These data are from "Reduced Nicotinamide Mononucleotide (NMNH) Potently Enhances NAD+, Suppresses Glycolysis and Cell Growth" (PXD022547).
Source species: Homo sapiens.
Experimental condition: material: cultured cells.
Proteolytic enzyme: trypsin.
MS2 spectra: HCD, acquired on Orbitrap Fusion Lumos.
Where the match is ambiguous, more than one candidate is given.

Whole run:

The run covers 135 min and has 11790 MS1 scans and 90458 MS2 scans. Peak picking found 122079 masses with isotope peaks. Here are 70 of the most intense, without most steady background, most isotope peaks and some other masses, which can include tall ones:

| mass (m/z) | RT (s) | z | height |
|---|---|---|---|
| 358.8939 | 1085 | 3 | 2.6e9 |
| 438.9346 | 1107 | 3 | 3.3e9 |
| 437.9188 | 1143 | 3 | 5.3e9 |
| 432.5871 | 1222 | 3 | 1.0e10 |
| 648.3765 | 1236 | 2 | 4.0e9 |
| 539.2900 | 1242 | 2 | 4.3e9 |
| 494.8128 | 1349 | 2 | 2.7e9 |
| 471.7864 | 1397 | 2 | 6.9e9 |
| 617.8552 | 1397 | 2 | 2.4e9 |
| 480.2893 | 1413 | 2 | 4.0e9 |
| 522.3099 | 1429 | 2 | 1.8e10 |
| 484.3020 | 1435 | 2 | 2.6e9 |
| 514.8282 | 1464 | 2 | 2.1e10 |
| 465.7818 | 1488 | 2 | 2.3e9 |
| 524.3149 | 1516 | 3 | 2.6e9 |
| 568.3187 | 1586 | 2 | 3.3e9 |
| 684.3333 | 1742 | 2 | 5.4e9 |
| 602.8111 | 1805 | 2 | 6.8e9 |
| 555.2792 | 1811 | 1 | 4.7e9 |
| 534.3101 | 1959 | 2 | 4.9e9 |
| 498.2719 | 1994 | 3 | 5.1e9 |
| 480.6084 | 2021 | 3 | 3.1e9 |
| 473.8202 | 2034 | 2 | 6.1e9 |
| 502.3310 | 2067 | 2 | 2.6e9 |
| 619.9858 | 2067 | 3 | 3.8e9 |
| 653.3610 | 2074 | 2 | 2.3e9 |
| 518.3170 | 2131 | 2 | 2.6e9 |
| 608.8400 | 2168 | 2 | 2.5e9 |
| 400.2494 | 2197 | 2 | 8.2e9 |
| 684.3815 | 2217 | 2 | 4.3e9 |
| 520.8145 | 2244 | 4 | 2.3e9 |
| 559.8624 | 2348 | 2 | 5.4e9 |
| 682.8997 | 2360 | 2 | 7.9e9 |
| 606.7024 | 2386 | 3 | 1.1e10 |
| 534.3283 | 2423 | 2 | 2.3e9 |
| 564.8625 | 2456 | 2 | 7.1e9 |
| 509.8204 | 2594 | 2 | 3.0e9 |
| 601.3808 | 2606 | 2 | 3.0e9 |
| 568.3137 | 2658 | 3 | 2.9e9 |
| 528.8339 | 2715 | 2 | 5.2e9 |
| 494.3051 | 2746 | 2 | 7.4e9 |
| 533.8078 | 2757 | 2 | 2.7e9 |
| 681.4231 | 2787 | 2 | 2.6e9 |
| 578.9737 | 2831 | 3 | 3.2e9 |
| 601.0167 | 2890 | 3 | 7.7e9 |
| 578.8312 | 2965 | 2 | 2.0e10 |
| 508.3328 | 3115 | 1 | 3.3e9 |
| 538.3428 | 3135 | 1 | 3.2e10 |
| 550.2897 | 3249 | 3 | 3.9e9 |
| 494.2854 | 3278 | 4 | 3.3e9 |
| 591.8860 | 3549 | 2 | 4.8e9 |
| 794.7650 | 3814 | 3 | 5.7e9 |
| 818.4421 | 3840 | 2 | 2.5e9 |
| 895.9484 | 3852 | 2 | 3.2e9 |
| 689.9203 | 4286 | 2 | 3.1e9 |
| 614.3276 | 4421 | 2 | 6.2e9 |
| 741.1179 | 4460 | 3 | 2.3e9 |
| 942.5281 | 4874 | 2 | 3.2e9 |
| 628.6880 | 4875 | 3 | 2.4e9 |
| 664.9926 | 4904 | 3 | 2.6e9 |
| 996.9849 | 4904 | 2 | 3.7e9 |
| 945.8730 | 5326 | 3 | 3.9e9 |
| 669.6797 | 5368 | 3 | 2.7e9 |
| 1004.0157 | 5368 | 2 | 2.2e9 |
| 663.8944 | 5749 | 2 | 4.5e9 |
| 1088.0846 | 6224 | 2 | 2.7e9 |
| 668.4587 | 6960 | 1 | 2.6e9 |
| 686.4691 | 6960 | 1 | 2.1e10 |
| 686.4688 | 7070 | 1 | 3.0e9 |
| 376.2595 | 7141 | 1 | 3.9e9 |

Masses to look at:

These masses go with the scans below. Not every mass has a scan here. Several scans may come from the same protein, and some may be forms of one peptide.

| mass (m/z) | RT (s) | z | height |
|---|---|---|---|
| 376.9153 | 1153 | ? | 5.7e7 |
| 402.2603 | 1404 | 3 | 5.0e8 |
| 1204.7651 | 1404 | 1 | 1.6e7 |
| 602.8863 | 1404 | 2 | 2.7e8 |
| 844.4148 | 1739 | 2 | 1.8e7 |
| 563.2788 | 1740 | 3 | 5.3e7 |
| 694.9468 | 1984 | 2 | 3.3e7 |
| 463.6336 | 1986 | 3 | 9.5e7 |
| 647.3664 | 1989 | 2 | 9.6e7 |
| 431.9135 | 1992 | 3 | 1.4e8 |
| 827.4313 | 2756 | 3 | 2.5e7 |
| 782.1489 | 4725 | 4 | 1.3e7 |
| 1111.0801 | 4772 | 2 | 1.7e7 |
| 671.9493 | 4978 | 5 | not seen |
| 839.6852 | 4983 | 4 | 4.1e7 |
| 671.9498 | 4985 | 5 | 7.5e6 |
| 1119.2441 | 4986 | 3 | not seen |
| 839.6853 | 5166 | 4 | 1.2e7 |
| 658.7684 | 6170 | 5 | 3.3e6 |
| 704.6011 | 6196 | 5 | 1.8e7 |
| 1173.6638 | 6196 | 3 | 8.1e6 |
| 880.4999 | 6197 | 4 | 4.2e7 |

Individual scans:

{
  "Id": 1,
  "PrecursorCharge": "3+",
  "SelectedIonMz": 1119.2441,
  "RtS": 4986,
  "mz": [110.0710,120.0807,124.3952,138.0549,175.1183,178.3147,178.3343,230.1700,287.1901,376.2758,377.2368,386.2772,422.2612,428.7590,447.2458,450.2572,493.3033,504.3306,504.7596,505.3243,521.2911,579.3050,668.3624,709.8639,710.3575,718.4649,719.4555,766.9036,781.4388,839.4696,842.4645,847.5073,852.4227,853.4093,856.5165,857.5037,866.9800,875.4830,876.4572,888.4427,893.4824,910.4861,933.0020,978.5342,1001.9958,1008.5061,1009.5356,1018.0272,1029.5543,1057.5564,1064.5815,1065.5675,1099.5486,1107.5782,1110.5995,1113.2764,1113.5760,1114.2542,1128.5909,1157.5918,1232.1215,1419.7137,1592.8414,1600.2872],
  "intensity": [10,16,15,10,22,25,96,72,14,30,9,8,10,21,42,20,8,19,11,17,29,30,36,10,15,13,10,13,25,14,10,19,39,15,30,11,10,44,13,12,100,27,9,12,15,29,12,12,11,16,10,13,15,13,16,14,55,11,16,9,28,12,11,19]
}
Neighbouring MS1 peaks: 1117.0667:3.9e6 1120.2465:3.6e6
Peak labels:
  175.1183 y1
  893.4824 y5
  447.2458 y5^2
  1008.5061 y6
  504.7596 y6^2
  875.4830 y11^2
  933.0020 y12^2
  287.1901 b1
  450.2572 b2
  521.2911 b3
  668.3624 b4
  781.4388 b5
  910.4861 b6
  1057.5564 b7
  1128.5909 b8
  1018.0272 b14^2
  1232.1215 b18^2
  876.4572 y5-NH3
  866.9800 y11-NH3^2
  1110.5995 b8-H2O
  1009.5356 b14-NH3^2
  422.2612 a2
  493.3033 a3
  1029.5543 a7
  1113.5760 precursor-NH3^3
  120.0807 immonium F
  230.1700 cleaved tag
Suggested sequence: [TMT6plex]-GYAFIEFASFEDAK[TMT6plex]EALN[Deamidated]SC[Carbamidomethyl]NK[TMT6plex]R
Confidence in the match: 0.99

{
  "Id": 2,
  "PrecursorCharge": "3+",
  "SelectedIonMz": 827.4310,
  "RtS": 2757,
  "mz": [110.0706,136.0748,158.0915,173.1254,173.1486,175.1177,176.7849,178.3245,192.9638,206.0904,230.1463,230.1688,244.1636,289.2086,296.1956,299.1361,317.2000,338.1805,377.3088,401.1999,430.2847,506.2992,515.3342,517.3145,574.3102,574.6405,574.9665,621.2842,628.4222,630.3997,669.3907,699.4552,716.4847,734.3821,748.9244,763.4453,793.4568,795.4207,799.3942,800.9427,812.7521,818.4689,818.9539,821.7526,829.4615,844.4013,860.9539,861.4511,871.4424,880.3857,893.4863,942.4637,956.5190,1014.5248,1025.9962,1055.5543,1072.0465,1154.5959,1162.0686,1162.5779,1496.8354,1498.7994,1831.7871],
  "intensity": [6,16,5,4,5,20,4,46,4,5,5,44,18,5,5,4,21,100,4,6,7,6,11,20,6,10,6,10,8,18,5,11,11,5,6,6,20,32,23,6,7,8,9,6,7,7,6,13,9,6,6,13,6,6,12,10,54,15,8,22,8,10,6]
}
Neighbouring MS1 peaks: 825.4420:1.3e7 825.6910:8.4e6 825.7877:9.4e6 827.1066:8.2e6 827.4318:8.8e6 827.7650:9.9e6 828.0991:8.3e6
Peak labels:
  175.1177 y1
  338.1805 y2
  880.3857 y7
  844.4013 y12^2
  1025.9962 y15^2
  317.2000 b1
  430.2847 b2
  517.3145 b3
  630.3997 b4
  793.4568 b5
  956.5190 b6
  800.9427 b10^2
  829.4615 b11^2
  893.4863 b12^2
  1014.5248 b14^2
  1072.0465 b15^2
  158.0915 y1-NH3
  289.2086 a1
  821.7526 precursor-NH3^3
  136.0748 immonium Y
  230.1688 cleaved tag
Suggested sequence: [TMT6plex]-SISLYYTGEK[TMT6plex]GQNQDYR
Confidence in the match: 0.99

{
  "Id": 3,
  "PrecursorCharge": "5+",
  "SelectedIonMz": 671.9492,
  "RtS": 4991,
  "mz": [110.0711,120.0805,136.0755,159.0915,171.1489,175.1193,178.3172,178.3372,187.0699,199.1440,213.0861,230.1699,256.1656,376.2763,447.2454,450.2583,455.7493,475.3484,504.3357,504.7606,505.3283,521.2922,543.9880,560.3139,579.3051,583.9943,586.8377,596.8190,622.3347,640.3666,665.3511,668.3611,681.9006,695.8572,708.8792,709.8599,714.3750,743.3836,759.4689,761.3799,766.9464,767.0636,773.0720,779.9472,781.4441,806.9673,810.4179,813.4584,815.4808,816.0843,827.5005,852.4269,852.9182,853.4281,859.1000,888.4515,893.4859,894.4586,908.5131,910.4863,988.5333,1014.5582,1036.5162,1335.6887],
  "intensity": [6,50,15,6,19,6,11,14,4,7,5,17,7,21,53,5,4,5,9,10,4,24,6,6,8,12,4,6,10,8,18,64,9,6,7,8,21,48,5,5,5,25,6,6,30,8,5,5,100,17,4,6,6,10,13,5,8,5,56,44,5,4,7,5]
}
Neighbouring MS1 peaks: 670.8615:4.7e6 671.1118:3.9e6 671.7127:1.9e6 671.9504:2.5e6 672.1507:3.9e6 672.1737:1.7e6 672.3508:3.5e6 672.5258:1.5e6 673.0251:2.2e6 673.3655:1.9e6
Same neutral mass as scan 1, in a different charge state and at about the same time. The peaks in common include that scan's b3, b4, b5, b6, y1, y5, y5^2 and y6^2.
Peak labels:
  175.1193 y1
  893.4859 y5
  447.2454 y5^2
  504.7606 y6^2
  596.8190 y8^2
  560.3139 y10^3
  583.9943 y11^3
  622.3347 y12^3
  665.3511 y13^3
  714.3750 y14^3
  743.3836 y15^3
  767.0636 y16^3
  816.0843 y17^3
  859.1000 y18^3
  450.2583 b2
  521.2922 b3
  668.3611 b4
  781.4441 b5
  910.4863 b6
  1335.6887 y19-H2O^2
  640.3666 a4
  187.0699 DA internal
  120.0805 immonium F
  136.0755 immonium Y
  230.1699 cleaved tag
Suggested sequence: [TMT6plex]-GYAFIEFASFEDAK[TMT6plex]EALN[Deamidated]SC[Carbamidomethyl]NK[TMT6plex]R
Confidence in the match: 0.95

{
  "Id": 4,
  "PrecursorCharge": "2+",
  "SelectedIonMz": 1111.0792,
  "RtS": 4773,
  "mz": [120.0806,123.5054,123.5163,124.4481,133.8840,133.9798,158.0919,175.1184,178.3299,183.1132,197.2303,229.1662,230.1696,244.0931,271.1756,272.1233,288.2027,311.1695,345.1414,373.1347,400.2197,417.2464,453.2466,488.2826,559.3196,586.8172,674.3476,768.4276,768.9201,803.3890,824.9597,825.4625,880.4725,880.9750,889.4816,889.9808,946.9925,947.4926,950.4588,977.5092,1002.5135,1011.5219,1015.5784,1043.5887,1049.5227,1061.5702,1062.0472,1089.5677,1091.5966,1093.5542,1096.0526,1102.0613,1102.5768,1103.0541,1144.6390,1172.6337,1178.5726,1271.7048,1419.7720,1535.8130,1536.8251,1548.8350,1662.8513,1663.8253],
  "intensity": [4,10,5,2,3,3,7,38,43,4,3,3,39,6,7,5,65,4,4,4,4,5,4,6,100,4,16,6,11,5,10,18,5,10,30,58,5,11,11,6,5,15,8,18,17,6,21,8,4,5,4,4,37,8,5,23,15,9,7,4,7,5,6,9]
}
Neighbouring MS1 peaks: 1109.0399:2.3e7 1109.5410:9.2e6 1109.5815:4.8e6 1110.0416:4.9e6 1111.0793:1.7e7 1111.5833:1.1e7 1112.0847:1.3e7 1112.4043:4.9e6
Peak labels:
  175.1184 y1
  288.2027 y2
  417.2464 y3
  488.2826 y4
  559.3196 y5
  674.3476 y6
  803.3890 y7
  950.4588 y8
  1049.5227 y9
  1178.5726 y10
  1535.8130 y11
  824.9597 y12^2
  889.4816 y13^2
  946.9925 y14^2
  1043.5887 b7
  1172.6337 b8
  586.8172 b8^2
  1271.7048 b9
  1662.8513 b12
  158.0919 y1-NH3
  271.1756 y2-NH3
  400.2197 y3-NH3
  880.4725 y13-H2O^2
  880.9750 y13-NH3^2
  1002.5135 y15-NH3^2
  183.1132 b2-H2O
  311.1695 b3-H2O
  1144.6390 a8
  1102.5768 precursor-NH3^2
  244.0931 QD internal
  272.1233 AAE internal
  345.1414 TQD internal
  373.1347 QDE internal
  120.0806 immonium F
  230.1696 cleaved tag
  825.4625 y12^2 isotope
  889.9808 y13^2 isotope
  947.4926 y14^2 isotope
  1536.8251 y11 isotope
Suggested sequence: VTQDELK[TMT6plex]EVFEDAAEIR
Confidence in the match: 0.99

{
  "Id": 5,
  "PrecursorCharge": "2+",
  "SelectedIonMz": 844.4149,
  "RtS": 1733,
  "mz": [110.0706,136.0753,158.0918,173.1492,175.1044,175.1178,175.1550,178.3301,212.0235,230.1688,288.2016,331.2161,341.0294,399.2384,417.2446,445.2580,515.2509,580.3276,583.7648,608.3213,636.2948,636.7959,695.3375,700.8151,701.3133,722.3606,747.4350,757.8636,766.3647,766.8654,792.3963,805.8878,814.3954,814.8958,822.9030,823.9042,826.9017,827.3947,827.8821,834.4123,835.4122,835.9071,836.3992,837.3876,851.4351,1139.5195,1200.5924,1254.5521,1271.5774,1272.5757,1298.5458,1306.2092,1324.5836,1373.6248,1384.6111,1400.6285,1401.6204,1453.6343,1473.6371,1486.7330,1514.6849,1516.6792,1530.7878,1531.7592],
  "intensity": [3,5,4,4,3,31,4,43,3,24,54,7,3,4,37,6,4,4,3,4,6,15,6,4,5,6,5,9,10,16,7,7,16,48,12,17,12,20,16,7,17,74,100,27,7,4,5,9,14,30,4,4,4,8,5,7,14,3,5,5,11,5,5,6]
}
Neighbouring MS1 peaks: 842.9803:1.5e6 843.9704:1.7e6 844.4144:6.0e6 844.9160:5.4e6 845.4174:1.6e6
Peak labels:
  175.1178 y1
  288.2016 y2
  417.2446 y3
  695.3375 y5
  851.4351 y6
  331.2161 b1
  445.2580 b2
  608.3213 b3
  722.3606 b4
  837.3876 b5
  1271.5774 b8
  636.2948 b8^2
  1400.6285 b9
  700.8151 b9^2
  158.0918 y1-NH3
  399.2384 y3-H2O
  515.2509 y4-NH3
  834.4123 y6-NH3
  1139.5195 b7-NH3
  1254.5521 b8-NH3
  580.3276 a3
  835.4122 precursor-H2O^2
  835.9071 precursor-NH3^2
  136.0753 immonium Y
  230.1688 cleaved tag
  701.3133 b9^2 isotope
Suggested sequence: [TMT6plex]-TNYNDRYDEIR
Confidence in the match: 0.99

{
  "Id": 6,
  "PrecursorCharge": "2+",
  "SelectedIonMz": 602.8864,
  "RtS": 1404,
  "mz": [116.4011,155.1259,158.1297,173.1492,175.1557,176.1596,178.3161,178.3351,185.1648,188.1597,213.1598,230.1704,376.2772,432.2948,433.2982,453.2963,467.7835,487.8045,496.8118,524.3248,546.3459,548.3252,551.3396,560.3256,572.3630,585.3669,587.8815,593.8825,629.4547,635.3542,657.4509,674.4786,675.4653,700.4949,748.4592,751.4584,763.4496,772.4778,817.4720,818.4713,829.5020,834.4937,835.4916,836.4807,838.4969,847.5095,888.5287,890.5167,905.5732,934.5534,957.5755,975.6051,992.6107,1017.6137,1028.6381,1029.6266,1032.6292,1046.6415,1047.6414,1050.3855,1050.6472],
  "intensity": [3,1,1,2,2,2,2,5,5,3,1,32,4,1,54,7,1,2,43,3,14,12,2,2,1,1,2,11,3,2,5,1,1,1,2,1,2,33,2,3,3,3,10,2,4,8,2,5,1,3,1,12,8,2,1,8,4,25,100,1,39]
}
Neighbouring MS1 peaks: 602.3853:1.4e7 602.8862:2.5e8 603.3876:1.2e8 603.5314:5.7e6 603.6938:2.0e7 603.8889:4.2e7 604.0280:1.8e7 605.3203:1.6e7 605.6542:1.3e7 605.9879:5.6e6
Peak labels:
  376.2772 y1
  433.2982 y2
  548.3252 y3
  453.2963 y4^2
  992.6107 y5
  496.8118 y5^2
  546.3459 y6^2
  213.1598 b2
  657.4509 b4
  772.4778 b5
  829.5020 b6
  487.8045 y5-H2O^2
  185.1648 a2
  629.4547 a4
  593.8825 precursor-H2O^2
  560.3256 SK[TMT6plex]D internal
  230.1704 cleaved tag
Suggested sequence: LVSK[TMT6plex]DGK[TMT6plex]
Confidence in the match: 0.99

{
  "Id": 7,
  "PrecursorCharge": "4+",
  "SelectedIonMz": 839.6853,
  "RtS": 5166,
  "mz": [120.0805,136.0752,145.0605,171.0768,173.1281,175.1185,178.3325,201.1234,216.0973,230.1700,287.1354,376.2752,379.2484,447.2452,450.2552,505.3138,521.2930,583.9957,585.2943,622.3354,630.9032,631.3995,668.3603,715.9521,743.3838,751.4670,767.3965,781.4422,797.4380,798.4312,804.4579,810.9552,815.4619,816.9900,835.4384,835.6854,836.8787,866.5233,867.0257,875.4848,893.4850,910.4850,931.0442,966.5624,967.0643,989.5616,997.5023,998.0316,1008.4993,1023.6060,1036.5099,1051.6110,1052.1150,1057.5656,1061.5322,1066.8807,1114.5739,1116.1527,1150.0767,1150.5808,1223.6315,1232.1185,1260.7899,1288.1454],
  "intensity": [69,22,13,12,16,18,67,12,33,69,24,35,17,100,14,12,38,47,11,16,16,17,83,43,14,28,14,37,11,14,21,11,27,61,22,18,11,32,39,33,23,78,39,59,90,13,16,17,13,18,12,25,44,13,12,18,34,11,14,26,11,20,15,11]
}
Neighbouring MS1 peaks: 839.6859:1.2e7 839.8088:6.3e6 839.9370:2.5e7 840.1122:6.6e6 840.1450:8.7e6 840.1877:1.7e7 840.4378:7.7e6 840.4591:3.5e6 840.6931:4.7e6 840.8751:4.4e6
The same neutral mass as scan 1, at another charge, but 3 min later. Shared peaks include scan 1's b6, b7, b18^2, y1, y5, y5^2, y6 and y11^2.
Peak labels:
  175.1185 y1
  893.4850 y5
  447.2452 y5^2
  1008.4993 y6
  875.4848 y11^2
  583.9957 y11^3
  622.3354 y12^3
  1114.5739 y15^2
  743.3838 y15^3
  1150.0767 y16^2
  1223.6315 y17^2
  1288.1454 y18^2
  450.2552 b2
  521.2930 b3
  668.3603 b4
  781.4422 b5
  910.4850 b6
  1057.5656 b7
  1232.1185 b18^2
  835.4384 precursor-NH3^4
  120.0805 immonium F
  136.0752 immonium Y
  230.1700 cleaved tag
  835.6854 precursor-NH3^4 isotope
  1150.5808 y16^2 isotope
Suggested sequence: [TMT6plex]-GYAFIEFASFEDAK[TMT6plex]EALN[Deamidated]SC[Carbamidomethyl]NK[TMT6plex]R
Confidence in the match: 0.98

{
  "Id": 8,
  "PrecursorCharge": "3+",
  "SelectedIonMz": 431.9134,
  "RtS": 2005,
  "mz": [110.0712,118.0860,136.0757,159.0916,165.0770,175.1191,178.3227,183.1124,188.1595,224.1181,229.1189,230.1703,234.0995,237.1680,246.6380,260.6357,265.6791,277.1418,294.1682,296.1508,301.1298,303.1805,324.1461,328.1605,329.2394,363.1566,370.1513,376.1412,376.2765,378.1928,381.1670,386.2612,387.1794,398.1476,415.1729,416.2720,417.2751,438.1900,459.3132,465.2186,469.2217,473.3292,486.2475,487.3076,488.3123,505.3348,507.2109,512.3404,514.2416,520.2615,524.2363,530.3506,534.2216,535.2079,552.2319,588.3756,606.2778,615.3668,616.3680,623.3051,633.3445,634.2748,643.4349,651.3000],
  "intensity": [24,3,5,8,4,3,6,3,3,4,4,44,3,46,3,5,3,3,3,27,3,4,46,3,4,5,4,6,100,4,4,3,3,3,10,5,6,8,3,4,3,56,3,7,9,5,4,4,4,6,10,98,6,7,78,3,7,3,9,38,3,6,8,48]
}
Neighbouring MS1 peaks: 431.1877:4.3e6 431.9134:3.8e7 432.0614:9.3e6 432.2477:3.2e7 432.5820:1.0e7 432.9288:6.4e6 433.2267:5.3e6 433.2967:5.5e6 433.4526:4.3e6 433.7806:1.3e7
Peak labels:
  376.2765 y1
  473.3292 y2
  237.1680 y2^2
  530.3506 y3
  265.6791 y3^2
  643.4349 y4
  324.1461 b2
  381.1670 b3
  438.1900 b4
  552.2319 b5
  651.3000 b6
  512.3404 y3-H2O
  363.1566 b3-H2O
  534.2216 b5-H2O
  535.2079 b5-NH3
  634.2748 b6-NH3
  296.1508 a2
  524.2363 a5
  623.3051 a6
  301.1298 WGG internal
  328.1605 GGNV internal
  415.1729 WGGN internal
  110.0712 immonium H
  159.0916 immonium W
  230.1703 cleaved tag
Suggested sequence: HWGGNVLGPK[TMT6plex]
Confidence in the match: 0.99

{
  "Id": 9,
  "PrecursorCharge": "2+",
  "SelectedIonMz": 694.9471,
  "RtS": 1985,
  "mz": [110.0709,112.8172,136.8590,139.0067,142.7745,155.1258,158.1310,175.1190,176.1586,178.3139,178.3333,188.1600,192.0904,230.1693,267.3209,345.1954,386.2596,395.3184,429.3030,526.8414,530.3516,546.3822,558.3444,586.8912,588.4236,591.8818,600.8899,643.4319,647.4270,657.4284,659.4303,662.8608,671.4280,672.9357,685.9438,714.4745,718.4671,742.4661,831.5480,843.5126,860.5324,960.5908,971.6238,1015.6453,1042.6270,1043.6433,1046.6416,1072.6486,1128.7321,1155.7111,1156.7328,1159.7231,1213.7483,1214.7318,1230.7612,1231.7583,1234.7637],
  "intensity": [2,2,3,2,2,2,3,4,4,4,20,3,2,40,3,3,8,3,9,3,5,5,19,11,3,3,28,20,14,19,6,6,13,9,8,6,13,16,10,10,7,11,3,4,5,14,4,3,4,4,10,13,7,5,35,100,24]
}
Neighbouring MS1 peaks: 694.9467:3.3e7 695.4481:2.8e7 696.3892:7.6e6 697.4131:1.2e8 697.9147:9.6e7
Peak labels:
  546.3822 y3
  647.4270 y4
  718.4671 y5
  831.5480 y6
  960.5908 y7
  659.4303 y8^2
  429.3030 b2
  558.3444 b3
  671.4280 b4
  742.4661 b5
  843.5126 b6
  600.8899 b7^2
  657.4284 b8^2
  591.8818 b7-H2O^2
  530.3516 a3
  643.4319 a4
  714.4745 a5
  685.9438 precursor-H2O^2
  230.1693 cleaved tag
Suggested sequence: AK[TMT6plex]ELATK[TMT6plex]LG
Confidence in the match: 0.99

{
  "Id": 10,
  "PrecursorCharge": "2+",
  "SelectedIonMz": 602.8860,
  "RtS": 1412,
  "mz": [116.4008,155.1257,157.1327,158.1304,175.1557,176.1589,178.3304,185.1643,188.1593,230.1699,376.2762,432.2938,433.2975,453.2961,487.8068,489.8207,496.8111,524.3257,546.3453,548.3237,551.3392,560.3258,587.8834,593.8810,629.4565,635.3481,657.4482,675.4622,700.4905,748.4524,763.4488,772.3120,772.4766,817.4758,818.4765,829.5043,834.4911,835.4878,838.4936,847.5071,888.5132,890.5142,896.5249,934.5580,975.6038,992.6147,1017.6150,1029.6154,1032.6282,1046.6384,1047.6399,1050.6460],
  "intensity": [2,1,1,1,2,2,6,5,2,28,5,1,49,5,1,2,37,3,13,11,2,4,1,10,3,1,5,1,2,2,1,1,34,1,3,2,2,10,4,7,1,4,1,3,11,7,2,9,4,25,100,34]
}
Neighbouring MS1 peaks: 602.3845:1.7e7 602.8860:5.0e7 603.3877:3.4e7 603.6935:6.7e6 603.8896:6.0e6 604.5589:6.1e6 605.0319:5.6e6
Same precursor as scan 6 and at about the same time. Recurring here: scan 6's b6, y1, y2, y3, y4^2, y5, y5^2 and y6^2.
Peak labels:
  376.2762 y1
  433.2975 y2
  548.3237 y3
  453.2961 y4^2
  992.6147 y5
  496.8111 y5^2
  546.3453 y6^2
  657.4482 b4
  772.4766 b5
  829.5043 b6
  487.8068 y5-H2O^2
  185.1643 a2
  629.4565 a4
  593.8810 precursor-H2O^2
  560.3258 SK[TMT6plex]D internal
  230.1699 cleaved tag
Suggested sequence: LVSK[TMT6plex]DGK[TMT6plex]
Confidence in the match: 0.99

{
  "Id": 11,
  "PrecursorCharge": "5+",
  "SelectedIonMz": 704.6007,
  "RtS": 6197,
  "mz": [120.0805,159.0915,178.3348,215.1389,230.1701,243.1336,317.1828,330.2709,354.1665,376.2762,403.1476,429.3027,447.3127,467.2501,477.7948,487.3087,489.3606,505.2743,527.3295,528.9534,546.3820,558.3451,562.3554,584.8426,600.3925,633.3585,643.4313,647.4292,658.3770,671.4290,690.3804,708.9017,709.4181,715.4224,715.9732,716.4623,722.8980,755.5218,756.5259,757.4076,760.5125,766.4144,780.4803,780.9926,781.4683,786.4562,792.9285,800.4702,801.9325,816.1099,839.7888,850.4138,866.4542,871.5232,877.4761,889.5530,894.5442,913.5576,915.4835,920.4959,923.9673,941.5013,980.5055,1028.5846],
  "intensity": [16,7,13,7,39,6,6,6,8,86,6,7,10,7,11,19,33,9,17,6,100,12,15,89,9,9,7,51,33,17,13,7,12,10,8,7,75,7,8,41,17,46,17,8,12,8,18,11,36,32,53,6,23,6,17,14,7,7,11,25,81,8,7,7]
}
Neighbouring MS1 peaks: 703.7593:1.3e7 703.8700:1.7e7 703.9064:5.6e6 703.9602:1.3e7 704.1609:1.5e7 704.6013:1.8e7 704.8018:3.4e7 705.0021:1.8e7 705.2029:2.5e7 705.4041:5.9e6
Peak labels:
  376.2762 y1
  489.3606 y2
  546.3820 y3
  647.4292 y4
  760.5125 y5
  889.5530 y6
  715.9732 y9^2
  894.5442 y12^2
  477.7948 b4^2
  527.3295 b5^2
  584.8426 b6^2
  658.3770 b7^2
  722.8980 b8^2
  766.4144 b9^2
  801.9325 b10^2
  866.4542 b11^2
  923.9673 b12^2
  980.5055 b13^2
  816.1099 b15^3
  839.7888 b16^3
  877.4761 b17^3
  920.4959 b18^3
  757.4076 b9-H2O^2
  792.9285 b10-H2O^2
  215.1389 LT internal
  243.1336 LE internal
  403.1476 SAED internal
  429.3027 K[TMT6plex]A internal
  487.3087 EK[TMT6plex] internal
  558.3451 EK[TMT6plex]A internal
  600.3925 LEK[TMT6plex] internal
  671.4290 LEK[TMT6plex]A internal
  715.4224 DLEK[TMT6plex] internal
  120.0805 immonium F
  230.1701 cleaved tag
Suggested sequence: [TMT6plex]-K[TMT6plex]FGYVDFESAEDLEK[TMT6plex]ALELTGLK[TMT6plex]
Confidence in the match: 0.99

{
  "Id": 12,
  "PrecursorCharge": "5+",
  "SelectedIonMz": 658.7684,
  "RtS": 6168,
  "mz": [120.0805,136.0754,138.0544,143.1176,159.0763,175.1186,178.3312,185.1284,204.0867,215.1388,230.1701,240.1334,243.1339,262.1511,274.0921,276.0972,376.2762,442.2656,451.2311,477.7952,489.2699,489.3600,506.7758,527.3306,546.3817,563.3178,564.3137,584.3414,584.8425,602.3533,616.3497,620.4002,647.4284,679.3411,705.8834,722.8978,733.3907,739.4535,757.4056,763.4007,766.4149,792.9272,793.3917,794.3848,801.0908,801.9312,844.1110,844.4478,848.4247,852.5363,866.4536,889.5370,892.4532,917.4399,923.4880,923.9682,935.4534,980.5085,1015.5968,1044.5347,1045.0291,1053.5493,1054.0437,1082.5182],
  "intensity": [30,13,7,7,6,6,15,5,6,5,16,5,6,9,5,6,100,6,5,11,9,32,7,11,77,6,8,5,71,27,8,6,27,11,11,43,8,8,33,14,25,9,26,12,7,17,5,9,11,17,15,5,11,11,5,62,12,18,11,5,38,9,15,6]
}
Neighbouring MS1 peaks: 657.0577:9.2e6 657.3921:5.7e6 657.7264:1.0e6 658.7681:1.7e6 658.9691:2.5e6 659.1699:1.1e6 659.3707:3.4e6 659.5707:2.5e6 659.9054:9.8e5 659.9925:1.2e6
Relative to scan 11, this peptide measures about 229.16 Da lighter. Shared peaks include that scan's y1, y2, y3 and y4. Moved by the same mass, divided by the ion's charge: that scan's b16^3 to 763.4007, b17^3 to 801.0908, b18^3 to 844.1110.
Peak labels:
  376.2762 y1
  489.3600 y2
  546.3817 y3
  647.4284 y4
  763.4007 b16^3
  801.0908 b17^3
  844.1110 b18^3
  120.0805 immonium F
  136.0754 immonium Y
  230.1701 cleaved tag
  844.4478 b18^3 isotope
Suggested sequence: [TMT6plex]-KFGYVDFESAEDLEK[TMT6plex]ALELTGLK[TMT6plex]
Confidence in the match: 0.50
Lower-ranked matches: K[TMT6plex]FGYVDFESAEDLEK[TMT6plex]ALELTGLK[TMT6plex] [0.05]

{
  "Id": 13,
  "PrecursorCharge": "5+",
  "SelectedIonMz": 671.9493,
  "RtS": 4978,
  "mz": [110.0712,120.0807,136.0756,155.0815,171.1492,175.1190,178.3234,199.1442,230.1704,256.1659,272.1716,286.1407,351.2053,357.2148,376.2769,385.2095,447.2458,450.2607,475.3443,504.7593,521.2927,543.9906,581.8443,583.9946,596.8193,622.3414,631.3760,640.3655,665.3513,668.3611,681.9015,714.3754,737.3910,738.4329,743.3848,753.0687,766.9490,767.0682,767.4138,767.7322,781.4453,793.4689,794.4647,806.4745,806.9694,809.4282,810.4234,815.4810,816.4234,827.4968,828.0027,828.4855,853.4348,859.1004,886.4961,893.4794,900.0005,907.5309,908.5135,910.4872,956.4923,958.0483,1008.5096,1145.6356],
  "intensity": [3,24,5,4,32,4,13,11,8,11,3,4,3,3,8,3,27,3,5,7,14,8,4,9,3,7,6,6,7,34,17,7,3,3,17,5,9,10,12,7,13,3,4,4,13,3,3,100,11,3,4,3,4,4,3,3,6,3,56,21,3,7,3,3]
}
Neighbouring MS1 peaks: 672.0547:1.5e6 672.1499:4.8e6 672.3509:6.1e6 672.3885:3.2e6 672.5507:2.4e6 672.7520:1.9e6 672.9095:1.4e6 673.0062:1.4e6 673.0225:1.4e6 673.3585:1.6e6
Same neutral mass as scan 1, in a different charge state and at about the same time. The peaks in common include that scan's b4, b5, b6, y1, y5, y5^2, y6 and y6^2.
Peak labels:
  175.1190 y1
  893.4794 y5
  447.2458 y5^2
  1008.5096 y6
  504.7593 y6^2
  596.8193 y8^2
  583.9946 y11^3
  622.3414 y12^3
  665.3513 y13^3
  714.3754 y14^3
  743.3848 y15^3
  767.0682 y16^3
  859.1004 y18^3
  521.2927 b3
  668.3611 b4
  781.4453 b5
  910.4872 b6
  640.3655 a4
  120.0807 immonium F
  136.0756 immonium Y
  230.1704 cleaved tag
Suggested sequence: [TMT6plex]-GYAFIEFASFEDAK[TMT6plex]EALN[Deamidated]SC[Carbamidomethyl]NK[TMT6plex]R
Confidence in the match: 0.98

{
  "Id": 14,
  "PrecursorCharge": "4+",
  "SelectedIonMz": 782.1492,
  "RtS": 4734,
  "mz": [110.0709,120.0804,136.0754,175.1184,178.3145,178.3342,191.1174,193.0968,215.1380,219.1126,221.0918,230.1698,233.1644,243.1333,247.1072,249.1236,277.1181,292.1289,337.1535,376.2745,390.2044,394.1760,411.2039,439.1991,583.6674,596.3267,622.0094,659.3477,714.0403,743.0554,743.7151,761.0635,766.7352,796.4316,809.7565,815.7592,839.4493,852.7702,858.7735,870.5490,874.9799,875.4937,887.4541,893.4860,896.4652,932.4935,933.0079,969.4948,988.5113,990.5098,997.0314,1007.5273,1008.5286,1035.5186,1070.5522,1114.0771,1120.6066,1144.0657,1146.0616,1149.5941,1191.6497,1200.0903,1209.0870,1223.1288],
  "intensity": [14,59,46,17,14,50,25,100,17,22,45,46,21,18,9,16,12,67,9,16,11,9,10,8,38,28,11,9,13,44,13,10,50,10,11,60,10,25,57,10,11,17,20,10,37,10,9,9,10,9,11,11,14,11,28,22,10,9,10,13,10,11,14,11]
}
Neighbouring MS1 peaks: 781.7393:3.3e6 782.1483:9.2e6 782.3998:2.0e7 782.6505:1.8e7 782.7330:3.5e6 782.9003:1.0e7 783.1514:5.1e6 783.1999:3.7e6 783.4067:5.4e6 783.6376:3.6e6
Peak labels:
  175.1184 y1
  893.4860 y5
  1007.5273 y6
  1120.6066 y7
  1191.6497 y8
  596.3267 y8^2
  583.6674 y11^3
  932.4935 y12^2
  622.0094 y12^3
  997.0314 y13^2
  1070.5522 y14^2
  714.0403 y14^3
  1114.0771 y15^2
  743.0554 y15^3
  1149.5941 y16^2
  766.7352 y16^3
  1223.1288 y17^2
  815.7592 y17^3
  858.7735 y18^3
  896.4652 y19^3
  221.0918 b2
  292.1289 b3
  439.1991 b4
  990.5098 y6-NH3
  988.5113 y13-NH3^2
  193.0968 a2
  411.2039 a4
  191.1174 AF-CO internal
  215.1380 IE-CO internal
  219.1126 AF internal
  243.1333 IE internal
  249.1236 EF-CO internal
  277.1181 EF internal
  390.2044 FIE internal
  120.0804 immonium F
  136.0754 immonium Y
  230.1698 cleaved tag
  1008.5286 y6 isotope
Suggested sequence: GYAFIEFASFEDAK[TMT6plex]EALNSC[Carbamidomethyl]NK[TMT6plex]R
Confidence in the match: 0.99

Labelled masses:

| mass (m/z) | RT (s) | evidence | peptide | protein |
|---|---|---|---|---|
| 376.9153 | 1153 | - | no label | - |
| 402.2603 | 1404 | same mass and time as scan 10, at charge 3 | LVSK[TMT6plex]DGK[TMT6plex] | NCL |
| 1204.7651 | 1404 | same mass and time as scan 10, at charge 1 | LVSK[TMT6plex]DGK[TMT6plex] | NCL |
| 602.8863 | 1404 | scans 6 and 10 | LVSK[TMT6plex]DGK[TMT6plex] | NCL |
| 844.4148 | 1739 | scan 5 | [TMT6plex]-TNYNDRYDEIR | RPL7A |
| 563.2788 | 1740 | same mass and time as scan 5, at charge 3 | [TMT6plex]-TNYNDRYDEIR | RPL7A |
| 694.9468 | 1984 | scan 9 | AK[TMT6plex]ELATK[TMT6plex]LG | RPL7A |
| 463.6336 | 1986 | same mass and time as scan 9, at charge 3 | AK[TMT6plex]ELATK[TMT6plex]LG | RPL7A |
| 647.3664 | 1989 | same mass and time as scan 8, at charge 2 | HWGGNVLGPK[TMT6plex] | RPL7A |
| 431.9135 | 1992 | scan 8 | HWGGNVLGPK[TMT6plex] | RPL7A |
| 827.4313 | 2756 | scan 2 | [TMT6plex]-SISLYYTGEK[TMT6plex]GQNQDYR | NCL |
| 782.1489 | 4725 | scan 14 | GYAFIEFASFEDAK[TMT6plex]EALNSC[Carbamidomethyl]NK[TMT6plex]R | NCL |
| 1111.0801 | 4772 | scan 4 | VTQDELK[TMT6plex]EVFEDAAEIR | NCL |
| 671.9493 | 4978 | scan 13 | [TMT6plex]-GYAFIEFASFEDAK[TMT6plex]EALN[Deamidated]SC[Carbamidomethyl]NK[TMT6plex]R | NCL |
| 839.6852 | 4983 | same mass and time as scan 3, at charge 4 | [TMT6plex]-GYAFIEFASFEDAK[TMT6plex]EALN[Deamidated]SC[Carbamidomethyl]NK[TMT6plex]R | NCL |
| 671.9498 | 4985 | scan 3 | [TMT6plex]-GYAFIEFASFEDAK[TMT6plex]EALN[Deamidated]SC[Carbamidomethyl]NK[TMT6plex]R | NCL |
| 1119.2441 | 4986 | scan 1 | [TMT6plex]-GYAFIEFASFEDAK[TMT6plex]EALN[Deamidated]SC[Carbamidomethyl]NK[TMT6plex]R | NCL |
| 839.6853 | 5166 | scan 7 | [TMT6plex]-GYAFIEFASFEDAK[TMT6plex]EALN[Deamidated]SC[Carbamidomethyl]NK[TMT6plex]R | NCL |
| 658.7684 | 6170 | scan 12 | [TMT6plex]-KFGYVDFESAEDLEK[TMT6plex]ALELTGLK[TMT6plex] (uncertain) | NCL, if the peptide is right |
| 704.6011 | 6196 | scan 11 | [TMT6plex]-K[TMT6plex]FGYVDFESAEDLEK[TMT6plex]ALELTGLK[TMT6plex] | NCL |
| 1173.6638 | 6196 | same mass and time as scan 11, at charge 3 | [TMT6plex]-K[TMT6plex]FGYVDFESAEDLEK[TMT6plex]ALELTGLK[TMT6plex] | NCL |
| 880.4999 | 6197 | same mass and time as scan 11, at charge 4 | [TMT6plex]-K[TMT6plex]FGYVDFESAEDLEK[TMT6plex]ALELTGLK[TMT6plex] | NCL |

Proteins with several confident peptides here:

- Scans 1, 2, 3, 4, 6, 7, 10, 11, 13 and 14: 5 peptides of Nucleolin (NCL, P19338). These scans cover residues 348-370, 404-427, 458-474 and 524-546 of its 710 residues. Scan 12 may belong here too.
- Scans 5, 8 and 9: 3 peptides of Large ribosomal subunit protein eL8 (RPL7A, P62424). These scans cover residues 224-234, 236-245 and 258-266 of its 266 residues.